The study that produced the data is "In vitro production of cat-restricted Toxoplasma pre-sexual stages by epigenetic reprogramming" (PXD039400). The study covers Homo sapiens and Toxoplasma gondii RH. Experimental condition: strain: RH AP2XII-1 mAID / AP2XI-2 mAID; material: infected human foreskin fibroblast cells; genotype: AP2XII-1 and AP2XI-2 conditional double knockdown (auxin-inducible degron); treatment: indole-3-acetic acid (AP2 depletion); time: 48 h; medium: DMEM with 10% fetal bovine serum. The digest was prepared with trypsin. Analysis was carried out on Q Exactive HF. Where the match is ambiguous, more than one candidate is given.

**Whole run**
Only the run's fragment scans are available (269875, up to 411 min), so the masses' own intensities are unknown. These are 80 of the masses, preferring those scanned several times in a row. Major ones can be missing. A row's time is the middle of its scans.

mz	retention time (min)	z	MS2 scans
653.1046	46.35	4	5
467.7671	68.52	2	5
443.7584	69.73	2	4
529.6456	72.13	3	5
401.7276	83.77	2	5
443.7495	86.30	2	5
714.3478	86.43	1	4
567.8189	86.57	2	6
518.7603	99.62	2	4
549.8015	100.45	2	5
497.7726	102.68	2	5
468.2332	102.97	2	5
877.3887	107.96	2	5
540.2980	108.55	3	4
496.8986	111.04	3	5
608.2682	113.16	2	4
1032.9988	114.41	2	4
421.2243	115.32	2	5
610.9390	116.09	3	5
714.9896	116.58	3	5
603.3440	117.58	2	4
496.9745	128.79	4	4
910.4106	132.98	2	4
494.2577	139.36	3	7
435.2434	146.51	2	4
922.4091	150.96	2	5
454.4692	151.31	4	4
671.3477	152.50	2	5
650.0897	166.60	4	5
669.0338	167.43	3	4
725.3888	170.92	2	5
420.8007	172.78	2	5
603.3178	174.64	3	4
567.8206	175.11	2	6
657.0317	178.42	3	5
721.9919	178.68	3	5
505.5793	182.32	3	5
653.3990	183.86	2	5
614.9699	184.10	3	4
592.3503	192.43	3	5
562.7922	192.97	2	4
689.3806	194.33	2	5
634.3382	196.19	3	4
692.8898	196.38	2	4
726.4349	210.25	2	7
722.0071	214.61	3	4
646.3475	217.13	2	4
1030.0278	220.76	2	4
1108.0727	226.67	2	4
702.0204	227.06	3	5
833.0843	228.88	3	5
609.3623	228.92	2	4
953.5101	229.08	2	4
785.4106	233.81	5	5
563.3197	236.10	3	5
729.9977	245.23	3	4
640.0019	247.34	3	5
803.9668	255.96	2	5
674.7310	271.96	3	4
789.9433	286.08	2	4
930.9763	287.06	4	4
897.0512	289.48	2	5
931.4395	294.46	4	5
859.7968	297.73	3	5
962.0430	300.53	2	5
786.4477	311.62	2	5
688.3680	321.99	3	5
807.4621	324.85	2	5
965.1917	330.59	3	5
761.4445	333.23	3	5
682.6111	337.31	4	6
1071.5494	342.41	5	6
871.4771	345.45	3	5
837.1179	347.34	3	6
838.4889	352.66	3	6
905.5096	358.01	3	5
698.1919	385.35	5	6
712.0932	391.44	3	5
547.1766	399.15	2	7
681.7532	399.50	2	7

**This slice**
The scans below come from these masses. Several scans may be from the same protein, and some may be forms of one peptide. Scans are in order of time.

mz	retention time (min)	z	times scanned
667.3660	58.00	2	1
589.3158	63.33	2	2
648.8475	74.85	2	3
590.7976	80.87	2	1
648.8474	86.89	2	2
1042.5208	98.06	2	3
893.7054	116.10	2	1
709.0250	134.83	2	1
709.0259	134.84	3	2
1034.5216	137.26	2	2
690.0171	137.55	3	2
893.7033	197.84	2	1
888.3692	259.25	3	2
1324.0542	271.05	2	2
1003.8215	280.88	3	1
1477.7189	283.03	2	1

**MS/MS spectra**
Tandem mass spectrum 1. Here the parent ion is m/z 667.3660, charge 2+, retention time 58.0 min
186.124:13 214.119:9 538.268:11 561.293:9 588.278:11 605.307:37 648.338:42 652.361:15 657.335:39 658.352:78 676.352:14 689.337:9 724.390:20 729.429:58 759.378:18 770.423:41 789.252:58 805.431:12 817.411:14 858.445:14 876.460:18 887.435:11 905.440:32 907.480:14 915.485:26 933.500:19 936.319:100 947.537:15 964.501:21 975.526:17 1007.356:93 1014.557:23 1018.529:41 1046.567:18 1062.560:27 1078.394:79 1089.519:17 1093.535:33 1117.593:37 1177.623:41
Proposed sequence: RYVADALSVSPR
Conf.: 99%
Alternatives: none close
Source protein: L-lactate dehydrogenase (BN1205_023290, A0A0F7UY31, Toxoplasma gondii)
Annotation:
- b5-NH3, 588.28
- b5, 605.31
- precursor-H2O++, 658.35
- b6, 676.35
- y7, 729.43
- b8-H2O, 858.45
- b8, 876.46
- y9, 915.49
- a9, 947.54
- b9, 975.53
- y10, 1014.56
- b10, 1062.56
- y11, 1177.62
Looks chimeric with: NVVIEQPYGSPK, charge 2, m/z 665.85; its peaks: b2 214.12, y6 648.34, y8 905.44, y9 1018.53, y10 1117.59

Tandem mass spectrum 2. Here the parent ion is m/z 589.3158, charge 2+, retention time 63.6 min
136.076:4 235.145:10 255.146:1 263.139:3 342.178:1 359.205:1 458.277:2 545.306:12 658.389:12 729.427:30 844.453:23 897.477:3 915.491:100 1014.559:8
Compared with scan 1, this peptide measures about 156.10 Da lighter. The peaks in common include that scan's y7, y9 and y10.
Proposed sequence: YVADALSVSPR
Conf.: 99%
Alternatives: none close
Source protein: L-lactate dehydrogenase (BN1205_023290, A0A0F7UY31, Toxoplasma gondii)
Annotation:
- Y immonium, 136.08
- a2, 235.15
- y2-NH3, 255.15
- b2, 263.14
- y3-NH3, 342.18
- y3, 359.21
- y4, 458.28
- y5, 545.31
- y6, 658.39
- y7, 729.43
- y8, 844.45
- y9-H2O, 897.48
- y9, 915.49
- y10, 1014.56

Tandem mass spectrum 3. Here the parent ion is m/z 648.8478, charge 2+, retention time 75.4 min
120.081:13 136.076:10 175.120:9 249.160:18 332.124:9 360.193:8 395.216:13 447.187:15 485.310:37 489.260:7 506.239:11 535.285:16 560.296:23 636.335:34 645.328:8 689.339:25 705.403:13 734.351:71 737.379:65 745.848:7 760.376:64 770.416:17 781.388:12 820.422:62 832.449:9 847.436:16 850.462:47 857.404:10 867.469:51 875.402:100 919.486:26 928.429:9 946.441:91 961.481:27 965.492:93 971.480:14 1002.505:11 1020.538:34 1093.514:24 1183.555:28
Proposed sequence: YITVN[Deamidated]GYPIQK
Conf.: 99%
Alternatives: none close
Source protein: L-lactate dehydrogenase (BN1205_023290, A0A0F7UY31, Toxoplasma gondii)
Annotation:
- Y immonium, 136.08
- a2, 249.16
- b3-H2O, 360.19
- y4, 485.31
- y7, 820.42
- y8, 919.49
- y9, 1020.54

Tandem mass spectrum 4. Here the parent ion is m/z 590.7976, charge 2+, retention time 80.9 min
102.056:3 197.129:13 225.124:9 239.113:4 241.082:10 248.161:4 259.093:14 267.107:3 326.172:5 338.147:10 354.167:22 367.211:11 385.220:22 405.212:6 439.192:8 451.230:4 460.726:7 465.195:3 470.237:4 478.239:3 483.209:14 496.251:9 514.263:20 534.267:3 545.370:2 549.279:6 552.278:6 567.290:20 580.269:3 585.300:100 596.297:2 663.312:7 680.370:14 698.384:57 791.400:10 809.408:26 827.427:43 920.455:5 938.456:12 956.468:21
Proposed sequence: [Gln->pyro-Glu]-QLEEIAEHTK
Conf.: 99%
Alternatives: none close
Source protein: L-lactate dehydrogenase (BN1205_023290, A0A0F7UY31, Toxoplasma gondii)
Annotation:
- E immonium, 102.06
- a2, 197.13
- b2, 225.12
- int. HT, 239.11
- int. EE-H2O, 241.08
- y2, 248.16
- int. EE, 259.09
- int. EH, 267.11
- a3, 326.17
- int. AEH, 338.15
- b3, 354.17
- y3-H2O, 367.21
- y3, 385.22
- y7-H2O++, 405.21
- int. AEHT, 439.19
- int. IAEH, 451.23
- b4-H2O, 465.20
- b4, 483.21
- y4-H2O, 496.25
- y4, 514.26
- y5-H2O, 567.29
- y5, 585.30
- b5, 596.30
- y6-H2O, 680.37
- y6, 698.38
- y7, 827.43
- y8-H2O, 938.46
- y8, 956.47

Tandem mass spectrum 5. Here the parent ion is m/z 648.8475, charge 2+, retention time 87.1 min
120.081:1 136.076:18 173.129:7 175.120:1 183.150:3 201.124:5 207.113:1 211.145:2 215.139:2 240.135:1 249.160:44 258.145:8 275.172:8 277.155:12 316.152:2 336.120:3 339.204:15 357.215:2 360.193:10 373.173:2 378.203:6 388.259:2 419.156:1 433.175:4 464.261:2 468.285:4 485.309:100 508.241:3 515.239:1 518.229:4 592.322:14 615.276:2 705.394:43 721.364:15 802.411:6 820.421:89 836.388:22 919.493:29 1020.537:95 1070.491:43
Same precursor as scan 3, but 12 min later. The peaks in common include that scan's y4, y7, y8 and y9.
Proposed sequence: YITVN[Deamidated]GYPIQK
Conf.: 99%
Alternatives: none close
Source protein: L-lactate dehydrogenase (BN1205_023290, A0A0F7UY31, Toxoplasma gondii)
Annotation:
- Y immonium, 136.08
- int. TV-CO, 173.13
- int. PI-CO, 183.15
- int. TV, 201.12
- int. PI, 211.15
- int. IT, 215.14
- a2, 249.16
- y2-NH3, 258.15
- y2, 275.17
- b2, 277.16
- int. TVN[Deamidated], 316.15
- int. N[Deamidated]GY, 336.12
- int. PIQ, 339.20
- b3-H2O, 360.19
- int. TVN[Deamidated]G, 373.17
- b3, 378.20
- y3, 388.26
- int. N[Deamidated]GYP, 433.18
- y4-NH3, 468.29
- y4, 485.31
- y6, 705.39
- y7, 820.42
- y8, 919.49
- y9, 1020.54

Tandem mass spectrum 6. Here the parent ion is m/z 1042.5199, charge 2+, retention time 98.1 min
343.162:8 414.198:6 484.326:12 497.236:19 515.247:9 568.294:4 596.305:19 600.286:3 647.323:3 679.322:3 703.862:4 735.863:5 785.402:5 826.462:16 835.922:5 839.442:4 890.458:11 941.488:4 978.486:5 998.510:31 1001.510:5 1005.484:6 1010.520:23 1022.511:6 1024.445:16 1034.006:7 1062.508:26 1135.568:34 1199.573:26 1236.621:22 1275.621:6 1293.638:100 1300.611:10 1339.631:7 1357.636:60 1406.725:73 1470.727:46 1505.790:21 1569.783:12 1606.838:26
Proposed sequence: DVQATVIGTHGDC[Carbamidomethyl]M[Oxidation]VPLVR
Conf.: 99%
Alternatives: none close
Source protein: L-lactate dehydrogenase (BN1205_023290, A0A0F7UY31, Toxoplasma gondii)
Annotation:
- b3, 343.16
- b4, 414.20
- y4, 484.33
- b5-H2O, 497.24
- b5, 515.25
- b6-H2O, 596.31
- y10++, 600.29
- y12-CH4SO++, 647.32
- y12++, 679.32
- y13-CH4SO++, 703.86
- y13++, 735.86
- y14++, 785.40
- y7-CH4SO, 826.46
- y15++, 835.92
- y7, 890.46
- y8-CH4SO, 941.49
- y9-CH4SO, 998.51
- y8, 1005.48
- precursor-CH4SO++, 1010.52
- precursor-NH3++, 1034.01
- y9, 1062.51
- y10-CH4SO, 1135.57
- y10, 1199.57
- y11-CH4SO, 1236.62
- y12-CH4SO, 1293.64
- y11, 1300.61
- y12-H2O, 1339.63
- y12, 1357.64
- y13-CH4SO, 1406.73
- y13, 1470.73
- y14-CH4SO, 1505.79
- y14, 1569.78
- y15-CH4SO, 1606.84

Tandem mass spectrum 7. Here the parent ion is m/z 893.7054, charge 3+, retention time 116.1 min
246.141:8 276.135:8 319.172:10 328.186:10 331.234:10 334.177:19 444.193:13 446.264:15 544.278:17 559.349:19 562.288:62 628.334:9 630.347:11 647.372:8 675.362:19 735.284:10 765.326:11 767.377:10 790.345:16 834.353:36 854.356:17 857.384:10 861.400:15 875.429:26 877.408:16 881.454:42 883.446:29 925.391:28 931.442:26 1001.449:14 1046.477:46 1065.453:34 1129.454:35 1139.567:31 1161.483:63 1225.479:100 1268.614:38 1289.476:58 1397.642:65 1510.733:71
Proposed sequence: VMC[Carbamidomethyl]EASGVPTNMIC[Carbamidomethyl]GM[Oxidation]AC[Carbamidomethyl]M[Oxidation]LDSGR
Conf.: 90%
Alternatives: none close
Source protein: L-lactate dehydrogenase (BN1205_023290, A0A0F7UY31, Toxoplasma gondii)
Annotation:
- y3, 319.17
- b7, 735.28
- b8, 834.35
- y7, 854.36
- y8, 925.39
- y10-CH4SO, 1065.45
- y10, 1129.45
- y11-CH4SO, 1225.48
- y11, 1289.48

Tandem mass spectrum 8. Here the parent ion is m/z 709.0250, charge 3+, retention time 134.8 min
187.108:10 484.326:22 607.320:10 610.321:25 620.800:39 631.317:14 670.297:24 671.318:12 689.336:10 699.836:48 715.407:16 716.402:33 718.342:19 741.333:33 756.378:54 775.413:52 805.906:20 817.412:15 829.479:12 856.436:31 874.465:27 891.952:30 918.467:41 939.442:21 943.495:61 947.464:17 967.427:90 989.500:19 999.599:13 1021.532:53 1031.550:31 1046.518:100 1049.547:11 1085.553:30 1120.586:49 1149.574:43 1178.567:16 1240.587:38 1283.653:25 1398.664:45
Compared with scan 6, the neutral mass is about 41.03 Da heavier. The peaks in common include scan 6's y4. Moved by the same mass, divided by the ion's charge: scan 6's y8 to 1046.52 (y9 here), y10 to 1240.59, y10++ to 620.80, y12 to 1398.66, y12++ to 699.84.
Proposed sequence: DVQATVIGTH[Carbamidomethyl]GDC[Carbamidomethyl]MVPLVR
Conf.: 75%
Alternatives: none close
Source protein: L-lactate dehydrogenase (BN1205_023290, A0A0F7UY31, Toxoplasma gondii), if the peptide is right
Annotation:
- a2, 187.11
- y4, 484.33
- y10++, 620.80
- y11++, 671.32
- y12++, 699.84
- y13++, 756.38
- y14++, 805.91
- y15++, 856.44
- y7, 874.47
- y16++, 891.95
- y17-NH3++, 947.46
- y8, 989.50
- y9, 1046.52
- y10, 1240.59
- y12, 1398.66

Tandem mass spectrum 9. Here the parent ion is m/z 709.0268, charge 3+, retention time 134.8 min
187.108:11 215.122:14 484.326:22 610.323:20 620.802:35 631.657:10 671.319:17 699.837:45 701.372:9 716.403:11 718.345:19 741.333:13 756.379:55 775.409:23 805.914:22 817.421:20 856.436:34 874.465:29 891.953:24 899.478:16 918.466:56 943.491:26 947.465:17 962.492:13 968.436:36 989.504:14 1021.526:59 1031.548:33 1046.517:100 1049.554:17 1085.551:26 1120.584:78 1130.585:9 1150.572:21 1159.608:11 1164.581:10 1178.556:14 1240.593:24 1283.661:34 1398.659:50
Against scan 6, this peptide measures about 41.03 Da heavier. Shared peaks include that scan's y4. Moved by the same mass, divided by the ion's charge: scan 6's y8 to 1046.52 (y9 here), y10 to 1240.59, y10++ to 620.80, y12 to 1398.66, y12++ to 699.84.
Proposed sequence: DVQATVIGTH[Carbamidomethyl]GDC[Carbamidomethyl]MVPLVR
Conf.: 75%
Alternatives: none close
Source protein: L-lactate dehydrogenase (BN1205_023290, A0A0F7UY31, Toxoplasma gondii), if the peptide is right
Annotation:
- a2, 187.11
- y4, 484.33
- y10++, 620.80
- y12++, 699.84
- y13++, 756.38
- y14++, 805.91
- y15++, 856.44
- y7, 874.47
- y16++, 891.95
- y17-NH3++, 947.47
- y9, 1046.52
- y10, 1240.59
- y12, 1398.66

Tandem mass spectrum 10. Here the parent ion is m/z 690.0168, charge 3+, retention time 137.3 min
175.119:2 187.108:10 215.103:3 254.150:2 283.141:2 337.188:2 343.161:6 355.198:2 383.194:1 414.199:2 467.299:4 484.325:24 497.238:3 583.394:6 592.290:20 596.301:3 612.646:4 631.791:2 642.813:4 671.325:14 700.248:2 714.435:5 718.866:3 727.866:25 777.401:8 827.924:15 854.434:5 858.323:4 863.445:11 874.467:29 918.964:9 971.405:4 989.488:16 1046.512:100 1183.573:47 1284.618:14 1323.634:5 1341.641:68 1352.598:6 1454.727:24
Compared with scan 6, this peptide measures about 16.00 Da lighter. The peaks in common include that scan's b3, b4 and y4. Shifted by that mass, divided by the ion's charge: that scan's y7 to 874.47, y8 to 989.49, y9 to 1046.51, y10 to 1183.57, y10++ to 592.29.
Proposed sequence: DVQATVIGTHGDC[Carbamidomethyl]MVPLVR
Conf.: 99%
Alternatives: none close
Source protein: L-lactate dehydrogenase (BN1205_023290, A0A0F7UY31, Toxoplasma gondii)
Annotation:
- y1, 175.12
- a2, 187.11
- b2, 215.10
- b3, 343.16
- b4, 414.20
- y4-NH3, 467.30
- y4, 484.33
- b5-H2O, 497.24
- y5, 583.39
- y10++, 592.29
- b6-H2O, 596.30
- y11++, 642.81
- y12++, 671.33
- y6, 714.44
- y13-H2O++, 718.87
- y13++, 727.87
- y14++, 777.40
- y15++, 827.92
- y16-H2O++, 854.43
- y16++, 863.45
- y7, 874.47
- y17-NH3++, 918.96
- y8, 989.49
- y9, 1046.51
- y10, 1183.57
- y11, 1284.62
- y12-H2O, 1323.63
- y12, 1341.64
- y13, 1454.73

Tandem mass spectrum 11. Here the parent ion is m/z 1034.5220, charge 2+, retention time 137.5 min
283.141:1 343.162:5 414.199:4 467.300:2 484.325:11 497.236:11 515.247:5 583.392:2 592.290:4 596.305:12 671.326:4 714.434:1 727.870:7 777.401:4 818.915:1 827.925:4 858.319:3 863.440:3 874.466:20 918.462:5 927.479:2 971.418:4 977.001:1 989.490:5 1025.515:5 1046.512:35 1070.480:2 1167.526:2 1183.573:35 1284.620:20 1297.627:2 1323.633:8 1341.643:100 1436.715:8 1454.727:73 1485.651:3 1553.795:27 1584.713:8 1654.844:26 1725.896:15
The same neutral mass as scan 10, at another charge and at about the same time. Recurring here: that scan's y11, y12, y12++, y13, y13++, y14++, y15++ and y16++.
Proposed sequence: DVQATVIGTHGDC[Carbamidomethyl]MVPLVR
Conf.: 99%
Alternatives: none close
Source protein: L-lactate dehydrogenase (BN1205_023290, A0A0F7UY31, Toxoplasma gondii)
Annotation:
- b3, 343.16
- b4, 414.20
- y4-NH3, 467.30
- y4, 484.33
- b5-H2O, 497.24
- b5, 515.25
- y5, 583.39
- y10++, 592.29
- b6-H2O, 596.31
- y12++, 671.33
- y6, 714.43
- y13++, 727.87
- y14++, 777.40
- y15-H2O++, 818.92
- y15++, 827.93
- y16++, 863.44
- y7, 874.47
- y17-H2O++, 918.46
- y17++, 927.48
- y18++, 977.00
- y8, 989.49
- precursor-H2O++, 1025.52
- y9, 1046.51
- y10, 1183.57
- y11, 1284.62
- y12-H2O, 1323.63
- y12, 1341.64
- y13-H2O, 1436.72
- y13, 1454.73
- b14, 1485.65
- y14, 1553.80
- b15, 1584.71
- y15, 1654.84
- y16, 1725.90

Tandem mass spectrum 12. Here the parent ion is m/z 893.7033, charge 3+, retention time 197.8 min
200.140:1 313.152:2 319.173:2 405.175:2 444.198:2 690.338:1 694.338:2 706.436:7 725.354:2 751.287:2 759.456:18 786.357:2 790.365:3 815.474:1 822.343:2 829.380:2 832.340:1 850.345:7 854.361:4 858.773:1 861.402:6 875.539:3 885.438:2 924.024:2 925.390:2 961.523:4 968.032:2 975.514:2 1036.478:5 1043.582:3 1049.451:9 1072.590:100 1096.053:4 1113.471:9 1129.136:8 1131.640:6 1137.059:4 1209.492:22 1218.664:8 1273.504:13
The same precursor as scan 7, but 82 min later. A modification may sit on another residue here, which would move the fragments between the two sites. Recurring here: that scan's y3, y7 and y8.
Proposed sequence: VM[Oxidation]C[Carbamidomethyl]EASGVPTNMIC[Carbamidomethyl]GMAC[Carbamidomethyl]M[Oxidation]LDSGR
Conf.: 90%
Alternatives: none close
Source protein: L-lactate dehydrogenase (BN1205_023290, A0A0F7UY31, Toxoplasma gondii)
Annotation:
- y3, 319.17
- y6, 694.34
- b7, 751.29
- b8-CH4SO, 786.36
- y7-CH4SO, 790.37
- b8-H2O, 832.34
- b8, 850.35
- y7, 854.36
- y8-CH4SO, 861.40
- y8, 925.39
- y10, 1113.47
- y11-CH4SO, 1209.49
- y11, 1273.50

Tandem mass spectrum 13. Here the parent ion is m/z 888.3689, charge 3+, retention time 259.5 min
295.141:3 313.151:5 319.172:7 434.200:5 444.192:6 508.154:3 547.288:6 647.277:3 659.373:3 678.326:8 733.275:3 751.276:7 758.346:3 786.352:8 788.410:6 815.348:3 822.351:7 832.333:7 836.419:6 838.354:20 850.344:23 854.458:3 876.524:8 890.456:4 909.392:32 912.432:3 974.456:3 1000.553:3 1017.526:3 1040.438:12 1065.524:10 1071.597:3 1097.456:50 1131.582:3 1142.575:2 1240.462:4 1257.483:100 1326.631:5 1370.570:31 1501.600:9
Against scan 12, this peptide measures about 16.00 Da lighter. Recurring here: that scan's b7, b8 and y3. Moved by the same mass: that scan's y6 to 678.33, y7 to 838.35, y8 to 909.39, y10 to 1097.46, y11 to 1257.48.
Proposed sequence: VM[Oxidation]C[Carbamidomethyl]EASGVPTNMIC[Carbamidomethyl]GMAC[Carbamidomethyl]MLDSGR
Conf.: 99%
Alternatives: none close
Source protein: L-lactate dehydrogenase (BN1205_023290, A0A0F7UY31, Toxoplasma gondii)
Annotation:
- int. PTN-H2O, 295.14
- int. PTN, 313.15
- y3, 319.17
- y4, 434.20
- int. PTNM, 444.19
- int. M[Oxidation]C[Carbamidomethyl]EA, 508.15
- y5, 547.29
- y6, 678.33
- b7, 751.28
- a8, 822.35
- b8-H2O, 832.33
- y7, 838.35
- b8, 850.34
- y8, 909.39
- y9, 1040.44
- y10, 1097.46
- y11-NH3, 1240.46
- y11, 1257.48
- y12, 1370.57
- y13, 1501.60

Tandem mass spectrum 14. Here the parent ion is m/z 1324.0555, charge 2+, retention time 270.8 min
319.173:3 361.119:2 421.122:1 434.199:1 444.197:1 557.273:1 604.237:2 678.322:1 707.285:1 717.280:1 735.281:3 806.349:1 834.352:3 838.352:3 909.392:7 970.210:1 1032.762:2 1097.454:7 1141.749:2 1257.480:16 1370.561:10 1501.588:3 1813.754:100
Relative to scan 13, this peptide measures about 15.99 Da lighter. Recurring here: scan 13's y4, y6, y7, y8, y10, y11, y12 and y13. Shifted by that mass: that scan's b7 to 735.28, b8 to 834.35.
Proposed sequence: VMC[Carbamidomethyl]EASGVPTNMIC[Carbamidomethyl]GMAC[Carbamidomethyl]MLDSGR
Conf.: 90%
Alternatives: none close
Source protein: L-lactate dehydrogenase (BN1205_023290, A0A0F7UY31, Toxoplasma gondii)
Annotation:
- y3, 319.17
- int. C[Carbamidomethyl]EA, 361.12
- int. MC[Carbamidomethyl]E, 421.12
- y4, 434.20
- int. PTNMI, 557.27
- y6, 678.32
- a7, 707.29
- b7-H2O, 717.28
- b7, 735.28
- a8, 806.35
- b8, 834.35
- y7, 838.35
- y8, 909.39
- y10, 1097.45
- y11, 1257.48
- y12, 1370.56
- y13, 1501.59
- y16, 1813.75

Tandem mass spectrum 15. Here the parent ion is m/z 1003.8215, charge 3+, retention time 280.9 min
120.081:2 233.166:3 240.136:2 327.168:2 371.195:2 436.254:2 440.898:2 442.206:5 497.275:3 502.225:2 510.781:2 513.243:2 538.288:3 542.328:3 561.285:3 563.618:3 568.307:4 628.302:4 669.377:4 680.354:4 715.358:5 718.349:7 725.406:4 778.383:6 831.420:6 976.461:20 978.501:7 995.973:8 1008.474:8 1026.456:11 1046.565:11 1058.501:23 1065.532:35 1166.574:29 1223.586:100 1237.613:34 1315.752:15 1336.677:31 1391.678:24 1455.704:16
Proposed sequence: FLGQGSAYYAPAASAVAM[Oxidation]ATSFLNDEK[Carbamidomethyl]R
Conf.: 35%
Alternatives: none close
Source protein: L-lactate dehydrogenase (BN1205_023290, A0A0F7UY31, Toxoplasma gondii), if the peptide is right
Annotation:
- F immonium, 120.08
- a2, 233.17
- int. APA, 240.14
- int. PAAS, 327.17
- int. PAASAV, 497.28
- y5, 718.35
- y6, 831.42
- y18++, 976.46
- y7, 978.50
- b10, 1058.50
- y8, 1065.53
- y9, 1166.57
- y10, 1237.61
- b15, 1455.70

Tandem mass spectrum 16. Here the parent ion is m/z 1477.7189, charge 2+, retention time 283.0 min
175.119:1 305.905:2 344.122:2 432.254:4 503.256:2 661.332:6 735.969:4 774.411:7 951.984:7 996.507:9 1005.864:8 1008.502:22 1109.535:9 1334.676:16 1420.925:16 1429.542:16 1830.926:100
Proposed sequence: FLGQGSAYYAPAASAVAM[Oxidation]ATSFLNDEKR selected as M+2
Conf.: 60%
Alternatives: none close
Source protein: L-lactate dehydrogenase (BN1205_023290, A0A0F7UY31, Toxoplasma gondii), if the peptide is right
Annotation:
- y1, 175.12
- y3, 432.25
- b5, 503.26
- b7, 661.33
- y6, 774.41
- y8, 1008.50
- y18-CH4SO, 1830.93

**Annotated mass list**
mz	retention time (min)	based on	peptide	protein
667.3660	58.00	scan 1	RYVADALSVSPR	L-lactate dehydrogenase (A0A0F7UY31)
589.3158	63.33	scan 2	YVADALSVSPR	L-lactate dehydrogenase (A0A0F7UY31)
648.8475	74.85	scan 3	YITVN[Deamidated]GYPIQK	L-lactate dehydrogenase (A0A0F7UY31)
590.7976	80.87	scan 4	[Gln->pyro-Glu]-QLEEIAEHTK	L-lactate dehydrogenase (A0A0F7UY31)
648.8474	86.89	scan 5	YITVN[Deamidated]GYPIQK	L-lactate dehydrogenase (A0A0F7UY31)
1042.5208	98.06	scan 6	DVQATVIGTHGDC[Carbamidomethyl]M[Oxidation]VPLVR	L-lactate dehydrogenase (A0A0F7UY31)
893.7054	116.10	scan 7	VMC[Carbamidomethyl]EASGVPTNMIC[Carbamidomethyl]GM[Oxidation]AC[Carbamidomethyl]M[Oxidation]LDSGR	L-lactate dehydrogenase (A0A0F7UY31)
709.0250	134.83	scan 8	DVQATVIGTH[Carbamidomethyl]GDC[Carbamidomethyl]MVPLVR (uncertain)	L-lactate dehydrogenase (A0A0F7UY31), if the peptide is right
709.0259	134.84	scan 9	DVQATVIGTH[Carbamidomethyl]GDC[Carbamidomethyl]MVPLVR (uncertain)	L-lactate dehydrogenase (A0A0F7UY31), if the peptide is right
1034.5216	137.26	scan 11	DVQATVIGTHGDC[Carbamidomethyl]MVPLVR	L-lactate dehydrogenase (A0A0F7UY31)
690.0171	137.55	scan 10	DVQATVIGTHGDC[Carbamidomethyl]MVPLVR	L-lactate dehydrogenase (A0A0F7UY31)
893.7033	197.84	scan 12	VM[Oxidation]C[Carbamidomethyl]EASGVPTNMIC[Carbamidomethyl]GMAC[Carbamidomethyl]M[Oxidation]LDSGR	L-lactate dehydrogenase (A0A0F7UY31)
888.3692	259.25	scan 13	VM[Oxidation]C[Carbamidomethyl]EASGVPTNMIC[Carbamidomethyl]GMAC[Carbamidomethyl]MLDSGR	L-lactate dehydrogenase (A0A0F7UY31)
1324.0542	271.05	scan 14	VMC[Carbamidomethyl]EASGVPTNMIC[Carbamidomethyl]GMAC[Carbamidomethyl]MLDSGR	L-lactate dehydrogenase (A0A0F7UY31)
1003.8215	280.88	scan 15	FLGQGSAYYAPAASAVAM[Oxidation]ATSFLNDEK[Carbamidomethyl]R (only a guess)	L-lactate dehydrogenase (A0A0F7UY31), if the peptide is right
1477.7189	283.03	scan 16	FLGQGSAYYAPAASAVAM[Oxidation]ATSFLNDEKR selected as M+2 (uncertain)	L-lactate dehydrogenase (A0A0F7UY31), if the peptide is right

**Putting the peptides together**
- Scans 1, 2, 3, 4, 5, 6, 7, 10, 11, 12, 13 and 14: 6 peptides of L-lactate dehydrogenase (BN1205_023290, A0A0F7UY31, Toxoplasma gondii). These scans cover residues 141-164, 167-208 and 219-228 of its 329 residues. Scans 8, 9, 15 and 16 may belong here too.